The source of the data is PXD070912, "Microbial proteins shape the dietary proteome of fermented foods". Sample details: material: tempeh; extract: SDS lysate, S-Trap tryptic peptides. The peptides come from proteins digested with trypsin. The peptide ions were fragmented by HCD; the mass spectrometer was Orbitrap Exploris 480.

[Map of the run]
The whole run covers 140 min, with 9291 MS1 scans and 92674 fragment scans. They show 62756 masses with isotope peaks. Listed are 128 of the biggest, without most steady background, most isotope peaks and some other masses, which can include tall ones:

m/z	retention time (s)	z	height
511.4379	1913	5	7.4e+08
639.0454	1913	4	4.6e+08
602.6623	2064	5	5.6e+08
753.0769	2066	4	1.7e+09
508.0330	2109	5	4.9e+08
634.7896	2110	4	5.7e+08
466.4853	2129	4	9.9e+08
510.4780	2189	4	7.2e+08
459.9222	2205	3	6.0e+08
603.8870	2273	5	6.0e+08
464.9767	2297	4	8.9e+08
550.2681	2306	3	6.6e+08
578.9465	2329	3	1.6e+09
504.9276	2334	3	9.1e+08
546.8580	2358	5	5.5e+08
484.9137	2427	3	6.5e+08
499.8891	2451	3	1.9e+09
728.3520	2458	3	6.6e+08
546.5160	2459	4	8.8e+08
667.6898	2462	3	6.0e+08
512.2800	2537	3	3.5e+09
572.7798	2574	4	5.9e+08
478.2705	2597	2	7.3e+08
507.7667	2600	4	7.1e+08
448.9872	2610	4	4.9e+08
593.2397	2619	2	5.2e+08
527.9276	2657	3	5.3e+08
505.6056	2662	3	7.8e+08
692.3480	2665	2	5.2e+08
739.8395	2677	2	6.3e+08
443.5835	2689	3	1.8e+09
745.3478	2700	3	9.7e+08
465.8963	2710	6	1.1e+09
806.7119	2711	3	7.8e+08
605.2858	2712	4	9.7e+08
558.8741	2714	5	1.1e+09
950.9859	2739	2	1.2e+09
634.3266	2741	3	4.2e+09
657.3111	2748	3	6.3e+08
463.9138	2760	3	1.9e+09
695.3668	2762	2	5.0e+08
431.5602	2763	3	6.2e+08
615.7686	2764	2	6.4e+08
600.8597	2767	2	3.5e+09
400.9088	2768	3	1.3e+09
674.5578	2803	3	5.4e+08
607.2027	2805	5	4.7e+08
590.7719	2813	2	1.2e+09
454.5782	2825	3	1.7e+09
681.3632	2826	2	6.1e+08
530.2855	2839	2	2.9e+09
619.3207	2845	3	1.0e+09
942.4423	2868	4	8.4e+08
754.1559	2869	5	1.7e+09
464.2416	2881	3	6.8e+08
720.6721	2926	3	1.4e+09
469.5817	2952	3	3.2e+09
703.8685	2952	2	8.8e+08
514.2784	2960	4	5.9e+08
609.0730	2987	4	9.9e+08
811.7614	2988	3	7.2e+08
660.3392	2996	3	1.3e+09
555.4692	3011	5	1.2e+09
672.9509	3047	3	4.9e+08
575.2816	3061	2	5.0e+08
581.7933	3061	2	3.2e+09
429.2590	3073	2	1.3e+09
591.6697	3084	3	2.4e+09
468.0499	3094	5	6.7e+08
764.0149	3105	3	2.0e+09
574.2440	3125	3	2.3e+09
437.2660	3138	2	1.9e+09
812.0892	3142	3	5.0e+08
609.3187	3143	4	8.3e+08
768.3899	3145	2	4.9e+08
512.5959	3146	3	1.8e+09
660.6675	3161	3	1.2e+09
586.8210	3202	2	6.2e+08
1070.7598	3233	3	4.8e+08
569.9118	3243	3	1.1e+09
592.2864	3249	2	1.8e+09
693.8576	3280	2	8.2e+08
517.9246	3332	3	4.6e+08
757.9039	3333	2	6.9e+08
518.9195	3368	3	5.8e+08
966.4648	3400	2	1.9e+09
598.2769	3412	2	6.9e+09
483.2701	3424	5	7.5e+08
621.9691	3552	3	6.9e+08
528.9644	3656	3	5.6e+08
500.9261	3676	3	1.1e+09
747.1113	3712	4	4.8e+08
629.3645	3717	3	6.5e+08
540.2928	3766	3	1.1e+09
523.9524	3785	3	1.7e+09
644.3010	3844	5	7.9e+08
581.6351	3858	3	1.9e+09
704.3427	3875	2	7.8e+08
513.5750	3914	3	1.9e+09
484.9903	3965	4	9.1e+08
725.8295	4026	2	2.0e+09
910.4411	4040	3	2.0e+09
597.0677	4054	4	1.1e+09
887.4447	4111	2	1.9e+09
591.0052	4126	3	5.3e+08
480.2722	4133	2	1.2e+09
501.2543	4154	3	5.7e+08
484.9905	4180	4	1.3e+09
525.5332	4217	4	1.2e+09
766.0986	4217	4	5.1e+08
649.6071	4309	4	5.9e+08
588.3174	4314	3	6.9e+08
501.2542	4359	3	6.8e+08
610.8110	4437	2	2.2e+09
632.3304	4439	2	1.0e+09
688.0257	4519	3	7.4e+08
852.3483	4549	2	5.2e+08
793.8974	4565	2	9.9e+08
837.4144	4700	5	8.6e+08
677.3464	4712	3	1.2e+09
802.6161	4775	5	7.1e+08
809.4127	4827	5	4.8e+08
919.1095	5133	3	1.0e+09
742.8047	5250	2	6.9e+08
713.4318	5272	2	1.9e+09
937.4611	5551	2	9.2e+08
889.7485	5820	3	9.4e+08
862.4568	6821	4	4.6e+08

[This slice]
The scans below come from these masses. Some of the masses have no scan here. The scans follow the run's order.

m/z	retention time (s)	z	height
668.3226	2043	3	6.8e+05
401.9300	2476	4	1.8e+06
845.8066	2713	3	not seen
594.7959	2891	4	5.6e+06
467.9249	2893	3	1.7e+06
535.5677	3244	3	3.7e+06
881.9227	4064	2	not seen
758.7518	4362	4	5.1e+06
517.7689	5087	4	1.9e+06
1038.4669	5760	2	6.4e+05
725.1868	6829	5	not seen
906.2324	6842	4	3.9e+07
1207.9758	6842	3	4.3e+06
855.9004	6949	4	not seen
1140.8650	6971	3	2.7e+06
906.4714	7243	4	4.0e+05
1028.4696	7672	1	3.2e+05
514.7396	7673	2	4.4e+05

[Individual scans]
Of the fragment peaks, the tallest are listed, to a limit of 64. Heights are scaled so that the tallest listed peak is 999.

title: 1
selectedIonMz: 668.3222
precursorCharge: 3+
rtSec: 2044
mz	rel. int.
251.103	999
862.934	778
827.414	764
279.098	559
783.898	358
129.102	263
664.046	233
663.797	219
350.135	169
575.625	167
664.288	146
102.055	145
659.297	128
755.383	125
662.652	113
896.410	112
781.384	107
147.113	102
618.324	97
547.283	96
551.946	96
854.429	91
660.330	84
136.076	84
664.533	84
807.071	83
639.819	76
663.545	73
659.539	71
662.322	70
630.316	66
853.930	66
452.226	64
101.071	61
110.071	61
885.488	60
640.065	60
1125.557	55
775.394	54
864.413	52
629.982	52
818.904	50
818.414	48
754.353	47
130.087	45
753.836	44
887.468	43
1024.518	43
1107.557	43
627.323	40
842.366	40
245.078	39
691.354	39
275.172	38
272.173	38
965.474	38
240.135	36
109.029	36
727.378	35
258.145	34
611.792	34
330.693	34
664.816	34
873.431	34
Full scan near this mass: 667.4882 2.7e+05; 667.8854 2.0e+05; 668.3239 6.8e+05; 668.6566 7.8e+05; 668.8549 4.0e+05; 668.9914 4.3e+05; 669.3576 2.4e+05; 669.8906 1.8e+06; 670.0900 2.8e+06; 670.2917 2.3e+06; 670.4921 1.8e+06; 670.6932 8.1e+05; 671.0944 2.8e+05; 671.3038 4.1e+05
Top candidate: DYASGGAQKTKDYASGGAQK (firm, 99%)
Matched peaks: 251.103 is a2; 862.934 is y18++; 827.414 is y17++; 279.098 is b2; 783.898 is y16++; 129.102 is y1-H2O; 350.135 is b3; 575.625 is y18+++; 755.383 is y15++; 662.652 is p-NH3+++; 896.410 is y9; 781.384 is y8; 147.113 is y1; 618.324 is y7; 547.283 is y6; 551.946 is y17+++; 854.429 is y18-NH3++; 136.076 is Imm-Y; 662.322 is p-H2O+++; 630.316 is y19+++ isotope; 853.930 is y18-H2O++; 101.071 is Imm-Q; 1125.557 is y11; 775.394 is y16-NH3++; 629.982 is y19+++; 818.904 is y17-NH3++; 818.414 is y17-H2O++; 130.087 is y1-NH3; 1024.518 is y10; 1107.557 is b11; 627.323 is y12++; 691.354 is y13++; 275.172 is y2; 258.145 is y2-NH3; 611.792 is b12++

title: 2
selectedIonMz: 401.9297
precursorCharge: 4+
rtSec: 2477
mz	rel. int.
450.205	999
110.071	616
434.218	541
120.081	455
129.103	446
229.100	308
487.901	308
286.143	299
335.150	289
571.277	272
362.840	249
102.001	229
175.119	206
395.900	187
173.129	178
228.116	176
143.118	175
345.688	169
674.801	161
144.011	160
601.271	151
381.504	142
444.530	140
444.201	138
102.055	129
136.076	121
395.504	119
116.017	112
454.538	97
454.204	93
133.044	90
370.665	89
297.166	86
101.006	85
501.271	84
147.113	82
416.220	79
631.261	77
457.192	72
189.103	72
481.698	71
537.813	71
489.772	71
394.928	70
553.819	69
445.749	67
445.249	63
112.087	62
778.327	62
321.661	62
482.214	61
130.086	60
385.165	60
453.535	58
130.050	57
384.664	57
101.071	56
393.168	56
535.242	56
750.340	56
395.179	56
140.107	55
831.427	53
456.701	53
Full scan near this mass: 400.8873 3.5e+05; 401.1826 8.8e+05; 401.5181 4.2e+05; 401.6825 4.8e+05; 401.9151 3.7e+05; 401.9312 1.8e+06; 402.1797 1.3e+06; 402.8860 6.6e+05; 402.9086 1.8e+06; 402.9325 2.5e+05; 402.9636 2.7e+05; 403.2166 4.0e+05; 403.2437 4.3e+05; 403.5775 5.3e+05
Top candidate: unknown

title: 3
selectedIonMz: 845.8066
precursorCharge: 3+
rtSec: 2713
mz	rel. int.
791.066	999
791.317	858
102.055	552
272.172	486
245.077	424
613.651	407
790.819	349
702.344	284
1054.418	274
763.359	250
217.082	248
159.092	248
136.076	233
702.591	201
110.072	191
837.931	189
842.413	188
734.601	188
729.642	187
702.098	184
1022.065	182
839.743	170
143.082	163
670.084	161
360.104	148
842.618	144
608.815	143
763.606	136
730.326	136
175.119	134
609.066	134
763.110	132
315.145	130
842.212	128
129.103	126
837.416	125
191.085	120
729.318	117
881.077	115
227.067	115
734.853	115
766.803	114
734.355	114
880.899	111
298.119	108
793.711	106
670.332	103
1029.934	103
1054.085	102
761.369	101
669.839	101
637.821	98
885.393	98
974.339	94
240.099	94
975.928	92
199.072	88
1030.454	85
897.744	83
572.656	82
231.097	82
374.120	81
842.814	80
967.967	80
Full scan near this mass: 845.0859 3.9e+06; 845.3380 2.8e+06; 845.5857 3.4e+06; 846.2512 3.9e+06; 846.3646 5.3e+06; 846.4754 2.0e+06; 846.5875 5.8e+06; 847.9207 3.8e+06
Top candidate: none found

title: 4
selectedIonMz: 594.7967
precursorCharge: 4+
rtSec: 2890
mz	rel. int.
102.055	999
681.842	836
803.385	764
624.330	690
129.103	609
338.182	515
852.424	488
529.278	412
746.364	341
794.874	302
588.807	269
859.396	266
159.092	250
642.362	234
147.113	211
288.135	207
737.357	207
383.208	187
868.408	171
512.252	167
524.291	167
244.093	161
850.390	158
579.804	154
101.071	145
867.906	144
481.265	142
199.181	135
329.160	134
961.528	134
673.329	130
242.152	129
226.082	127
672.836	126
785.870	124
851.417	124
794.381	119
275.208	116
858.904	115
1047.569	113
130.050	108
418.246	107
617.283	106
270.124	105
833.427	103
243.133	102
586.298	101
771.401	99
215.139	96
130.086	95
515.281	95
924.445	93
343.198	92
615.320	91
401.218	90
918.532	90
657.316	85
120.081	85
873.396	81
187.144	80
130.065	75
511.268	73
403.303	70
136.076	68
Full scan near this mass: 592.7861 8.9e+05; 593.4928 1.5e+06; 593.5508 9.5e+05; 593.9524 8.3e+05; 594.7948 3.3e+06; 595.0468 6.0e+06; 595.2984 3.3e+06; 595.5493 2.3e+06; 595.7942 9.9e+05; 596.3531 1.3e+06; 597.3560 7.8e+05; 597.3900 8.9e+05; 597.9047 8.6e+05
Top candidate: WTLQLENEDAEEEEEKKKK (firm, 99%)
Matched peaks: 102.055 is Imm-E; 681.842 is y11++; 803.385 is y13++; 624.330 is y10++; 129.103 is y1-H2O; 529.278 is b4; 746.364 is y12++; 794.874 is y13-NH3++; 588.807 is y9++; 859.396 is y14-NH3++; 159.092 is Imm-W; 642.362 is b5; 147.113 is y1; 288.135 is b2; 737.357 is y12-H2O++; 383.208 is b3-H2O; 868.408 is y14++ isotope; 512.252 is b4-NH3; 524.291 is y8++; 244.093 is internal-EN; 579.804 is y9-H2O++; 101.071 is Imm-Q; 867.906 is y14++; 673.329 is y11-NH3++; 242.152 is internal-LQ; 226.082 is internal-EN-H2O; 672.836 is y11-H2O++; 794.381 is y13-H2O++; 275.208 is y2; 858.904 is y14-H2O++; 1047.569 is y8; 270.124 is b2-H2O; 243.133 is internal-LE; 771.401 is b6; 215.139 is internal-TL; 130.086 is y1-NH3; 515.281 is y8-H2O++; 924.445 is y15++; 343.198 is internal-TLQ; 615.320 is y10-H2O++; 401.218 is b3; 918.532 is y7; 187.144 is internal-TL-CO; 511.268 is b4-H2O; 403.303 is y3

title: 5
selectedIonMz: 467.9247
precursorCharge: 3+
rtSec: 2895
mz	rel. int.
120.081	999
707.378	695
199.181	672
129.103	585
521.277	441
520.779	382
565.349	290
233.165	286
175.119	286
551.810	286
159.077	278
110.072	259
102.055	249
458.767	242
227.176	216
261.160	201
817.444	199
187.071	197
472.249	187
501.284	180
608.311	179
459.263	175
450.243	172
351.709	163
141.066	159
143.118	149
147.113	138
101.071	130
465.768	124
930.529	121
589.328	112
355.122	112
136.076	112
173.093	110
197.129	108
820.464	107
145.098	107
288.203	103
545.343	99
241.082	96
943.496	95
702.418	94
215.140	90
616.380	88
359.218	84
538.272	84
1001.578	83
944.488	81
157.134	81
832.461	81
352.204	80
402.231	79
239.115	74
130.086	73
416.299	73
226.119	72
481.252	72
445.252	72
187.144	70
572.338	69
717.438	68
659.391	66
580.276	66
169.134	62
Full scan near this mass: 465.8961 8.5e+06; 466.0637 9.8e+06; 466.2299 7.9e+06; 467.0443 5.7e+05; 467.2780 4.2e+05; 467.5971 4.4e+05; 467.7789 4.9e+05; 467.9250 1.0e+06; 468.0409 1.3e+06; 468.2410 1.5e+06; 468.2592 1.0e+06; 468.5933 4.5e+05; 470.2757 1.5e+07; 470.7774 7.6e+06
Top candidate: GEITAIDIKEGQK (firm, 99%)
Matched peaks: 129.103 is y1-H2O; 551.810 is y10++; 159.077 is a2; 102.055 is Imm-E; 817.444 is y7; 187.071 is b2; 472.249 is b5; 501.284 is y9++; 351.709 is y6++; 147.113 is y1; 101.071 is Imm-Q; 465.768 is y8++; 930.529 is y8; 589.328 is y5; 702.418 is y6; 1001.578 is y9; 130.086 is y1-NH3

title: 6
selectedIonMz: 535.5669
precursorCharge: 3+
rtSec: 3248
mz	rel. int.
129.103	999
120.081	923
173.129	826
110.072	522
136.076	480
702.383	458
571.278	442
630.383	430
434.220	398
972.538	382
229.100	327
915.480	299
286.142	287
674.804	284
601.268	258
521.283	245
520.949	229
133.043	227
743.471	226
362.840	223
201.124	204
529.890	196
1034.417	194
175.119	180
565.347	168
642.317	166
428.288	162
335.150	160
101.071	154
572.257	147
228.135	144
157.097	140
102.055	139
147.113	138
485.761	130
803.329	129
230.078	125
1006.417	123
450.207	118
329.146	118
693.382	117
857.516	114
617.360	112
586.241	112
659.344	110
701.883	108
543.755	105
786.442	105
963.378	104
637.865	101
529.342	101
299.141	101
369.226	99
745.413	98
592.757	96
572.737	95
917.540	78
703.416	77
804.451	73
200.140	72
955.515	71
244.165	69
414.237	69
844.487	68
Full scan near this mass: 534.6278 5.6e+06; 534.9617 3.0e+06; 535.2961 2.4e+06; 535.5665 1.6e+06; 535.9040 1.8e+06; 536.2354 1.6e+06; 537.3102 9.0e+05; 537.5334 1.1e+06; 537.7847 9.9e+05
Top candidate: C[+39.9949]LFDRQC[+57.0215]AHVC[+57.0215]R (fair, 75%)
Matched peaks: 120.081 is Imm-F; 110.072 is Imm-H; 571.278 is y4; 434.220 is y3; 229.100 is a2; 286.142 is y4++; 674.804 is y10++; 601.268 is y9++; 133.043 is Imm-C(cam); 529.890 is p-NH3+++; 1034.417 is b8; 175.119 is y1; 642.317 is y5; 335.150 is y2; 101.071 is Imm-Q; 1006.417 is a8; 450.207 is y10+++; 329.146 is b5-H2O++; 586.241 is b9++; 543.755 is y8++; 963.378 is b7; 592.757 is y9-NH3++

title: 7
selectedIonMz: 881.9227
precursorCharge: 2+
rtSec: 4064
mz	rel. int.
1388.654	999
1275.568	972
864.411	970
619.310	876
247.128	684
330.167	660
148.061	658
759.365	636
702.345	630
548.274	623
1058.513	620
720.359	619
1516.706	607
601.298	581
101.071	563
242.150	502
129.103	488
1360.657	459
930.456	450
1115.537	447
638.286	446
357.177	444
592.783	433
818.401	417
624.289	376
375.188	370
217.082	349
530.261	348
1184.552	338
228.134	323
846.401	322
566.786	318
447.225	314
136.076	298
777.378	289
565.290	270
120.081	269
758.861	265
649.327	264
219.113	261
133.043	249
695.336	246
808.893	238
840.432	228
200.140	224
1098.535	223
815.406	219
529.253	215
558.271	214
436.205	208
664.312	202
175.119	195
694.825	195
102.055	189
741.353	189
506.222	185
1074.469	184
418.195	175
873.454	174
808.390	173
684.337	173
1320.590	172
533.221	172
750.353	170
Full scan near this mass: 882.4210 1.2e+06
Top candidate: TDLLSREDQGC[+57.0215]IQVE (firm, 99%)
Matched peaks: 1388.654 is b12; 1275.568 is b11; 247.128 is y2; 330.167 is b3; 148.061 is y1; 1058.513 is b9; 1516.706 is b13; 101.071 is Imm-Q; 1360.657 is a12; 930.456 is b8; 1115.537 is b10; 638.286 is b11++; 357.177 is y3-H2O; 375.188 is y3; 217.082 is b2; 758.861 is b13++; 133.043 is Imm-C(cam); 808.893 is b14++ isotope; 558.271 is b10++; 694.825 is b12++; 102.055 is Imm-E; 808.390 is b14++; 1320.590 is y11; 750.353 is b13-NH3++

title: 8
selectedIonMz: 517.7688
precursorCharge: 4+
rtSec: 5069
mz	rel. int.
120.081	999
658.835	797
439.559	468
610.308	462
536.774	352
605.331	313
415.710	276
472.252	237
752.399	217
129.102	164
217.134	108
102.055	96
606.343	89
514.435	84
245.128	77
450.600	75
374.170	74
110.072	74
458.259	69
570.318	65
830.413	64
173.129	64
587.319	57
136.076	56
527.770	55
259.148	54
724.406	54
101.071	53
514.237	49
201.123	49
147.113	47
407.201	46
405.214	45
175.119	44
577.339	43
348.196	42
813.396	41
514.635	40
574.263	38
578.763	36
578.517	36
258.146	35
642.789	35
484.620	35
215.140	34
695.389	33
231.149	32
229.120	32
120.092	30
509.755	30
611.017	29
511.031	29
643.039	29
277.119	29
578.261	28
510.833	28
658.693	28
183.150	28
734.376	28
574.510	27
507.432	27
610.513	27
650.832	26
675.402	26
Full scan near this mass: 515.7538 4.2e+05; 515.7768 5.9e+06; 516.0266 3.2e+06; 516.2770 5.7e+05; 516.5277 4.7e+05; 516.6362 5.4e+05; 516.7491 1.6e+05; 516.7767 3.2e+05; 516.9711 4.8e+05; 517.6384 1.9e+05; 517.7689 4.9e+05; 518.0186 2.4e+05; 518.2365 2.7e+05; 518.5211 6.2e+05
Top candidate: KESLFFPFELPSEERGR (firm, 99%)
Matched peaks: 120.081 is Imm-F; 658.835 is y11++; 439.559 is y11+++; 610.308 is y10++; 536.774 is y9++; 605.331 is b5; 415.710 is y7++; 472.252 is y8++; 752.399 is b6; 102.055 is Imm-E; 245.128 is y6+++; 374.170 is internal-PFE; 458.259 is b4; 830.413 is y7; 173.129 is internal-SL-CO; 587.319 is b5-H2O; 527.770 is y9-H2O++; 259.148 is y4++; 724.406 is a6; 201.123 is internal-SL; 175.119 is y1; 577.339 is a5; 258.146 is b2; 277.119 is internal-FE

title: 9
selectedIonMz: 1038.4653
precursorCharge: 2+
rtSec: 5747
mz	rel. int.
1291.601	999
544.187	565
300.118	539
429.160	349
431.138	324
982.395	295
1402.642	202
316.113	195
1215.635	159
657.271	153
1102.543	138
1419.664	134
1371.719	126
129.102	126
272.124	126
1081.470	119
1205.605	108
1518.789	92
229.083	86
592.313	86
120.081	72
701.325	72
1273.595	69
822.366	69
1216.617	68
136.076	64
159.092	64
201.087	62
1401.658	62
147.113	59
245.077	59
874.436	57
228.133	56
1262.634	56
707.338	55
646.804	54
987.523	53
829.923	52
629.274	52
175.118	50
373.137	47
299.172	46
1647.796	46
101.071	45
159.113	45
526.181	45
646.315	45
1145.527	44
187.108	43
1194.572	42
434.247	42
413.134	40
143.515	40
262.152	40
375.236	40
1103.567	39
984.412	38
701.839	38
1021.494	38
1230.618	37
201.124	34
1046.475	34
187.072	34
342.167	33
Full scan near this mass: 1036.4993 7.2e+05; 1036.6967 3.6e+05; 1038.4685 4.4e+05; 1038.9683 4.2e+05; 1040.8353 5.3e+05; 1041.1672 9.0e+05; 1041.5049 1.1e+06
Top candidate: [+42.0106]-ADAEDIEPLVC[+57.0215]DNGTGMVK (good, 90%)
Matched peaks: 544.187 is b5; 300.118 is b3; 429.160 is b4; 431.138 is internal-DAED; 1402.642 is y13-NH3; 316.113 is internal-DAE; 657.271 is b6; 1419.664 is y13; 129.102 is y1-H2O; 272.124 is a3; 229.083 is b2; 592.313 is y6; 701.325 is y13-H2O++; 1273.595 is y12-NH3; 201.087 is a2; 1401.658 is y13-H2O; 147.113 is y1; 629.274 is a6; 1647.796 is y15; 526.181 is b5-H2O; 434.247 is y4
Probably mixed in: SVDEQFGVLDLNNDGVLSR [z=2] - 175.118 is y1; 187.108 is b2; 262.152 is y2; 375.236 is y3; 874.436 is y8; 987.523 is y9; 1102.543 is y10; 1215.635 is y11; 1371.719 is y13; 1518.789 is y14

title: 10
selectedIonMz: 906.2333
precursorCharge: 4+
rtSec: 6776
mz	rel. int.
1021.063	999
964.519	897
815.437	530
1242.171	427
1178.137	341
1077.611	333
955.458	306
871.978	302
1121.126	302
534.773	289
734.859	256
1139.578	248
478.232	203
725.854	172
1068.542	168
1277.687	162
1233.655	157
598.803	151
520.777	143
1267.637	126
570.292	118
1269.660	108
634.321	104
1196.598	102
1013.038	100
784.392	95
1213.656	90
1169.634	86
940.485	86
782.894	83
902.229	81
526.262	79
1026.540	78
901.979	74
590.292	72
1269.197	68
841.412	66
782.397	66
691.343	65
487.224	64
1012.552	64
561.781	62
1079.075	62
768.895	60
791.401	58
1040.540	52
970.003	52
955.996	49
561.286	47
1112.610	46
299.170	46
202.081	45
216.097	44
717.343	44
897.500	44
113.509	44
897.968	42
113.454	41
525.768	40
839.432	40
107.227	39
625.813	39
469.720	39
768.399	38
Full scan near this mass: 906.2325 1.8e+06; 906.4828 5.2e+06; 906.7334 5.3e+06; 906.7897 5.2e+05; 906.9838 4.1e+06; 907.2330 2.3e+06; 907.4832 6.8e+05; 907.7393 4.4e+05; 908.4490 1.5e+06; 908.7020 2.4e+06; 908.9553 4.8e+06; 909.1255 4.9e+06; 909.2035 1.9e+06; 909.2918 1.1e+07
Top candidate: TNDRPSIGNLAGANSLLNALPEEVIQQTFNLRR (good, 90%)
Matched peaks: 1021.063 is y17++; 964.519 is y16++; 815.437 is y13++; 1242.171 is y22++; 1178.137 is y20++; 1077.611 is y18++; 955.458 is b9; 871.978 is y14++; 1121.126 is y19++; 534.773 is b10++; 734.859 is b15++; 1139.578 is b11; 478.232 is b9++; 725.854 is b15-H2O++; 1068.542 is b10; 1277.687 is y23++; 1233.655 is y22-NH3++; 598.803 is b12++; 1267.637 is b13; 570.292 is b11++; 634.321 is b13++; 1196.598 is b12; 784.392 is b7; 1213.656 is y21++; 1169.634 is y20-NH3++; 940.485 is b19++; 782.894 is b16-NH3++; 902.229 is p-NH3++++ isotope; 526.262 is b10-NH3++; 901.979 is p-NH3++++; 590.292 is b12-NH3++; 841.412 is b8; 782.397 is b16-H2O++; 691.343 is b14++; 487.224 is b4; 1012.552 is y17-NH3++; 561.781 is b11-NH3++; 791.401 is b16++; 1040.540 is a10; 561.286 is b11-H2O++; 1112.610 is y19-NH3++; 299.170 is internal-NLA; 202.081 is internal-NS; 216.097 is b2; 525.768 is b10-H2O++; 839.432 is b17-NH3++; 625.813 is b13-NH3++; 469.720 is b9-NH3++

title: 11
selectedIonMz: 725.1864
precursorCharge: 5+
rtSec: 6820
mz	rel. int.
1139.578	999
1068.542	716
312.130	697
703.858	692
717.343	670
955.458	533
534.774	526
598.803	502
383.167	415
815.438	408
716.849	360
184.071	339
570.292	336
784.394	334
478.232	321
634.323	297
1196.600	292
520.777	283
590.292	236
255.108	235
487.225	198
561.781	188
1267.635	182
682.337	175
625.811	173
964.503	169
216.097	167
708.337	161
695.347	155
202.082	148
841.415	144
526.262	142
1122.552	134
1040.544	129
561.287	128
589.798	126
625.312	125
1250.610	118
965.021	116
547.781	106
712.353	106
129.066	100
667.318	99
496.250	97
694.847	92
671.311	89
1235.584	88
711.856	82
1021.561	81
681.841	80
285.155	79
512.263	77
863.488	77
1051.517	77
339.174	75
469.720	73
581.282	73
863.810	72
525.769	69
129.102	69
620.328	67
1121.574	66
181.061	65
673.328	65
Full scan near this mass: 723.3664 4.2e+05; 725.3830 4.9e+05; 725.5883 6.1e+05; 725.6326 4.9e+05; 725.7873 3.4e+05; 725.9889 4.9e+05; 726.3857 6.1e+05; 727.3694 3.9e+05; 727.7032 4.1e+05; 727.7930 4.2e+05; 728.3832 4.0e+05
Same neutral mass as scan 10, at another charge. Recurring here: scan 10's b10++, b11, b11++, b12, b12++, b13, b13++ and y13++.
Top candidate: TNDRPSIGNLAGANSLLNALPEEVIQQTFNLRR (good, 90%)
Matched peaks: 1139.578 is b11; 1068.542 is b10; 955.458 is b9; 534.774 is b10++; 598.803 is b12++; 815.438 is y13++; 184.071 is internal-NS-H2O; 570.292 is b11++; 784.394 is b7; 478.232 is b9++; 634.323 is b13++; 1196.600 is b12; 590.292 is b12-NH3++; 487.225 is b4; 561.781 is b11-NH3++; 1267.635 is b13; 682.337 is b14-H2O++; 625.811 is b13-NH3++; 216.097 is b2; 202.082 is internal-NS; 841.415 is b8; 526.262 is b10-NH3++; 1122.552 is b11-NH3; 1040.544 is a10; 561.287 is b11-H2O++; 589.798 is b12-H2O++; 625.312 is b13-H2O++; 1250.610 is b13-NH3; 129.066 is internal-AG; 671.311 is b6; 285.155 is internal-IGN; 1051.517 is b10-NH3; 469.720 is b9-NH3++; 525.769 is b10-H2O++; 1121.574 is b11-H2O

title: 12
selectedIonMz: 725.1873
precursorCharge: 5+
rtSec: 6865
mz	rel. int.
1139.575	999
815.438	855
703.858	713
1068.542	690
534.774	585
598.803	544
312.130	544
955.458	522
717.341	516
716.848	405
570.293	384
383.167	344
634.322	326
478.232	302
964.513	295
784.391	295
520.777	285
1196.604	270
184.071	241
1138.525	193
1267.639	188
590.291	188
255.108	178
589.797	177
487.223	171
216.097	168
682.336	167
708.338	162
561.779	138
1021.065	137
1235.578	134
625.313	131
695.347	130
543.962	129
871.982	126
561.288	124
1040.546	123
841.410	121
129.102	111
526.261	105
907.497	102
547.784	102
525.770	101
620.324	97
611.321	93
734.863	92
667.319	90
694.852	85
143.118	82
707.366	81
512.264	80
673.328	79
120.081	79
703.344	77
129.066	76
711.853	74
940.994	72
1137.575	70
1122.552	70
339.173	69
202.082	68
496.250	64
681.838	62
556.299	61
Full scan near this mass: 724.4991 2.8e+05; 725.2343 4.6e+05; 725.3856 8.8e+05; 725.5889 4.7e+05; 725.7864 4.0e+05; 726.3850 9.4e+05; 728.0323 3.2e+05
Same neutral mass as scan 10, at another charge. Recurring here: scan 10's b12++, b13, b13++, b15++, y13++, y14++, y16++ and y17++.
Top candidate: TNDRPSIGNLAGANSLLNALPEEVIQQTFNLRR (good, 90%)
Matched peaks: 1139.575 is b11; 815.438 is y13++; 1068.542 is b10; 534.774 is b10++; 598.803 is b12++; 955.458 is b9; 570.293 is b11++; 634.322 is b13++; 478.232 is b9++; 964.513 is y16++; 784.391 is b7; 1196.604 is b12; 184.071 is internal-NS-H2O; 1267.639 is b13; 590.291 is b12-NH3++; 589.797 is b12-H2O++; 487.223 is b4; 216.097 is b2; 682.336 is b14-H2O++; 561.779 is b11-NH3++; 1021.065 is y17++; 625.313 is b13-H2O++; 543.962 is y13+++; 871.982 is y14++; 561.288 is b11-H2O++; 1040.546 is a10; 841.410 is b8; 526.261 is b10-NH3++; 907.497 is y15++; 525.770 is b10-H2O++; 734.863 is b15++; 120.081 is Imm-F; 129.066 is internal-AG; 1122.552 is b11-NH3; 202.082 is internal-NS

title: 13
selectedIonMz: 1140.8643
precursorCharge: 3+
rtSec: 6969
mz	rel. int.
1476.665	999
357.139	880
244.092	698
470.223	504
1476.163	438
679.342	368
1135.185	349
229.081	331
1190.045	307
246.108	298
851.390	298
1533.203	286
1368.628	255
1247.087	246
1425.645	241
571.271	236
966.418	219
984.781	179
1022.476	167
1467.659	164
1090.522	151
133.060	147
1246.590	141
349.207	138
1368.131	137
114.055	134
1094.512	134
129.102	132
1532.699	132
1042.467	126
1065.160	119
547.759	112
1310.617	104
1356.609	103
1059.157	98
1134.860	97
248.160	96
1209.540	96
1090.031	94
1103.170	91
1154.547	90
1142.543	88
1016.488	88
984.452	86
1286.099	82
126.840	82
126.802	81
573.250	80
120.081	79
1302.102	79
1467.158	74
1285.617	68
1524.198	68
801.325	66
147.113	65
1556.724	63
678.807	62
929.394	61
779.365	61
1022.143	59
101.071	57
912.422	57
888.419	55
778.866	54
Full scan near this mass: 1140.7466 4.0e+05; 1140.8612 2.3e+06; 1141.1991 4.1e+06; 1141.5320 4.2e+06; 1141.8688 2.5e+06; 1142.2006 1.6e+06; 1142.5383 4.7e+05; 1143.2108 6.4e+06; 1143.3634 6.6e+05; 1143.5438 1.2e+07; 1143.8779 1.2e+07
Top candidate: [+42.0106]-ADQLTDDQIAEFKEAFSLFDKDGDGC[+57.0215]ITTK (firm, 99%)
Matched peaks: 357.139 is b3; 244.092 is internal-DQ; 470.223 is b4; 679.342 is y6; 1135.185 is p-NH3+++; 229.081 is b2; 851.390 is y8; 1247.087 is y22++ isotope; 1425.645 is y25++; 571.271 is b5; 966.418 is y9; 1467.659 is y26-NH3++; 1246.590 is y22++; 349.207 is y3; 114.055 is b1; 1094.512 is y10; 129.102 is y1-H2O; 1042.467 is b9; 547.759 is y10++; 1356.609 is y12; 1134.860 is p-H2O+++; 248.160 is y2; 1209.540 is y11; 1154.547 is y20++; 1016.488 is y18++; 120.081 is Imm-F; 1524.198 is y27-NH3++; 801.325 is b7; 147.113 is y1; 1556.724 is y14; 678.807 is y12++; 779.365 is y14++ isotope; 101.071 is Imm-Q; 778.866 is y14++

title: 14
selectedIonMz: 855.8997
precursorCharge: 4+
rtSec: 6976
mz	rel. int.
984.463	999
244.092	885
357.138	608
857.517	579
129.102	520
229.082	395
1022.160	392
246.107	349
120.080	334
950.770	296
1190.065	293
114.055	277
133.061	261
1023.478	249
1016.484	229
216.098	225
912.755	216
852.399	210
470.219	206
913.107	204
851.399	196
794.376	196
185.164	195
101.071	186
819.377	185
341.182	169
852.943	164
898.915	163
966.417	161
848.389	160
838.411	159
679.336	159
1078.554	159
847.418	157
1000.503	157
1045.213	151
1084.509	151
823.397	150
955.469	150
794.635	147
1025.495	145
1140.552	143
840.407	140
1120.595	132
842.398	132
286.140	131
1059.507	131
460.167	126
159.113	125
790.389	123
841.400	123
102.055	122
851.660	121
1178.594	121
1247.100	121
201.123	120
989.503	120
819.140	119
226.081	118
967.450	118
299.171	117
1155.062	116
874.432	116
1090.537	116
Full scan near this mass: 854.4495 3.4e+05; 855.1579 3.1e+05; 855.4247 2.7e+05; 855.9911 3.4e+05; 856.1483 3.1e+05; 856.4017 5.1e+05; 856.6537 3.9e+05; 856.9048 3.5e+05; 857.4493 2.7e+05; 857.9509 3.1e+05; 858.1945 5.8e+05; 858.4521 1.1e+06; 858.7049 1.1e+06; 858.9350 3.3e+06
The same neutral mass as scan 13, in a different charge state and at about the same time. Shared peaks include scan 13's b1, b2, b3, b4, y6, y8, y9 and y18++.
Top candidate: [+42.0106]-ADQLTDDQIAEFKEAFSLFDKDGDGC[+57.0215]ITTK (good, 90%)
Matched peaks: 984.463 is y26+++; 357.138 is b3; 129.102 is y1-H2O; 229.082 is b2; 1022.160 is y27+++; 120.080 is Imm-F; 950.770 is y25+++; 1190.065 is y21++; 114.055 is b1; 1016.484 is y18++; 852.399 is y15++; 470.219 is b4; 851.399 is y8; 794.376 is y7; 101.071 is Imm-Q; 966.417 is y9; 679.336 is y6; 460.167 is internal-TDDQ; 102.055 is Imm-E; 851.660 is p-NH3++++; 967.450 is b17-H2O++

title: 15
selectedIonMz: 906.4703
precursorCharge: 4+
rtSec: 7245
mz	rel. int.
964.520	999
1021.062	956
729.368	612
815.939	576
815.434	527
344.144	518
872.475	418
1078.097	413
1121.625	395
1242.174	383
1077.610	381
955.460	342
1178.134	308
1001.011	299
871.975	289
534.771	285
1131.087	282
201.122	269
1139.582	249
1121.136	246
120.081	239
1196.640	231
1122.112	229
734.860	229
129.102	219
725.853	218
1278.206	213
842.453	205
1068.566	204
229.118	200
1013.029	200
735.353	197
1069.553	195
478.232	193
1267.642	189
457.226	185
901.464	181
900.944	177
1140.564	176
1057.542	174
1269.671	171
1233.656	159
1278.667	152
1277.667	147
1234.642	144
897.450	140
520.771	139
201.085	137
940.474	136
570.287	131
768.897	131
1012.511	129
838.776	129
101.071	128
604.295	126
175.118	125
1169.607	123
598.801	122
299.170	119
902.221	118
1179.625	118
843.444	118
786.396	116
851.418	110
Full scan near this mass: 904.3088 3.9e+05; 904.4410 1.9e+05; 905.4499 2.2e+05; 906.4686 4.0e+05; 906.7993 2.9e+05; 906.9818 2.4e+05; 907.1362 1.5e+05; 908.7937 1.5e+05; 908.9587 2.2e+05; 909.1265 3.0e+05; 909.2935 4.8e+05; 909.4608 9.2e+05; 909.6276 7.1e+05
Top candidate: TNDRPSIGNLAGANSLLNALPEEVIQQTFNLRR as its M+1 isotope (good, 90%)
Matched peaks: 964.520 is y16++; 1021.062 is y17++; 815.939 is y13++ isotope; 815.434 is y13++; 872.475 is y14++ isotope; 1242.174 is y22++; 1077.610 is y18++; 955.460 is b9; 1178.134 is y20++; 871.975 is y14++; 534.771 is b10++; 201.122 is internal-SI; 1139.582 is b11; 1121.136 is y19++; 120.081 is Imm-F; 734.860 is b15++; 725.853 is b15-H2O++; 229.118 is internal-EV; 478.232 is b9++; 1267.642 is b13; 1233.656 is y22-NH3++; 1277.667 is y23++; 940.474 is b19++; 570.287 is b11++; 101.071 is Imm-Q; 175.118 is y1; 1169.607 is y20-NH3++; 598.801 is b12++; 299.170 is internal-NLA

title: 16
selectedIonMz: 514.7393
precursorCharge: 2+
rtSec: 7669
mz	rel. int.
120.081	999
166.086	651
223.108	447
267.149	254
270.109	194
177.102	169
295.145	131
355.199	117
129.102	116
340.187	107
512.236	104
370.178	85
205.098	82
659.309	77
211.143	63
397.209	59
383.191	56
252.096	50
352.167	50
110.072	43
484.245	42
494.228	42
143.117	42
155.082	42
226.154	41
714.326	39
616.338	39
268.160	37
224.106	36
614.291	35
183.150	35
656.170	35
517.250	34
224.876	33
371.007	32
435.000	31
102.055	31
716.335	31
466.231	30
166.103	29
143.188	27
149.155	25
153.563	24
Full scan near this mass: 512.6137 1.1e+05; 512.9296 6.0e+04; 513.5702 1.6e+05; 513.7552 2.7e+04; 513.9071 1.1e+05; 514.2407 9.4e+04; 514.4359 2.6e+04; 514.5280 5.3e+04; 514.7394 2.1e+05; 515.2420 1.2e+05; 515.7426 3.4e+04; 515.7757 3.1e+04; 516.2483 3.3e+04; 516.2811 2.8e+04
Top candidate: DGPLEFFGF (firm, 99%)
Matched peaks: 120.081 is Imm-F; 166.086 is y1; 223.108 is y2; 267.149 is internal-FF-CO; 270.109 is b3; 295.145 is internal-FF; 355.199 is a4; 340.187 is internal-PLE; 512.236 is b5; 370.178 is y3; 205.098 is y2-H2O; 659.309 is b6; 211.143 is internal-PL; 397.209 is internal-GPLE; 383.191 is b4; 252.096 is b3-H2O; 352.167 is y3-H2O; 484.245 is a5; 494.228 is b5-H2O; 155.082 is internal-GP; 183.150 is internal-PL-CO; 517.250 is y4; 102.055 is Imm-E

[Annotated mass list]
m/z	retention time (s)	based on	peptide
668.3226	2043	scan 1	DYASGGAQKTKDYASGGAQK
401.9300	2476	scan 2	unknown
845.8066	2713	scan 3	unknown
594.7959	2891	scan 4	WTLQLENEDAEEEEEKKKK
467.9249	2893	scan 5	GEITAIDIKEGQK
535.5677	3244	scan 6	C[+39.9949]LFDRQC[+57.0215]AHVC[+57.0215]R (uncertain)
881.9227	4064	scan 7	TDLLSREDQGC[+57.0215]IQVE
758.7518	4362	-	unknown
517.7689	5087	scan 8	KESLFFPFELPSEERGR
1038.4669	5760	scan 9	[+42.0106]-ADAEDIEPLVC[+57.0215]DNGTGMVK
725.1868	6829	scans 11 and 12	TNDRPSIGNLAGANSLLNALPEEVIQQTFNLRR
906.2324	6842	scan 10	TNDRPSIGNLAGANSLLNALPEEVIQQTFNLRR
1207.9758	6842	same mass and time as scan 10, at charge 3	TNDRPSIGNLAGANSLLNALPEEVIQQTFNLRR
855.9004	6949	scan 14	[+42.0106]-ADQLTDDQIAEFKEAFSLFDKDGDGC[+57.0215]ITTK
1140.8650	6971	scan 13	[+42.0106]-ADQLTDDQIAEFKEAFSLFDKDGDGC[+57.0215]ITTK
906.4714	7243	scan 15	TNDRPSIGNLAGANSLLNALPEEVIQQTFNLRR as its M+1 isotope
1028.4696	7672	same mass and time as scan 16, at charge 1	DGPLEFFGF
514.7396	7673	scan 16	DGPLEFFGF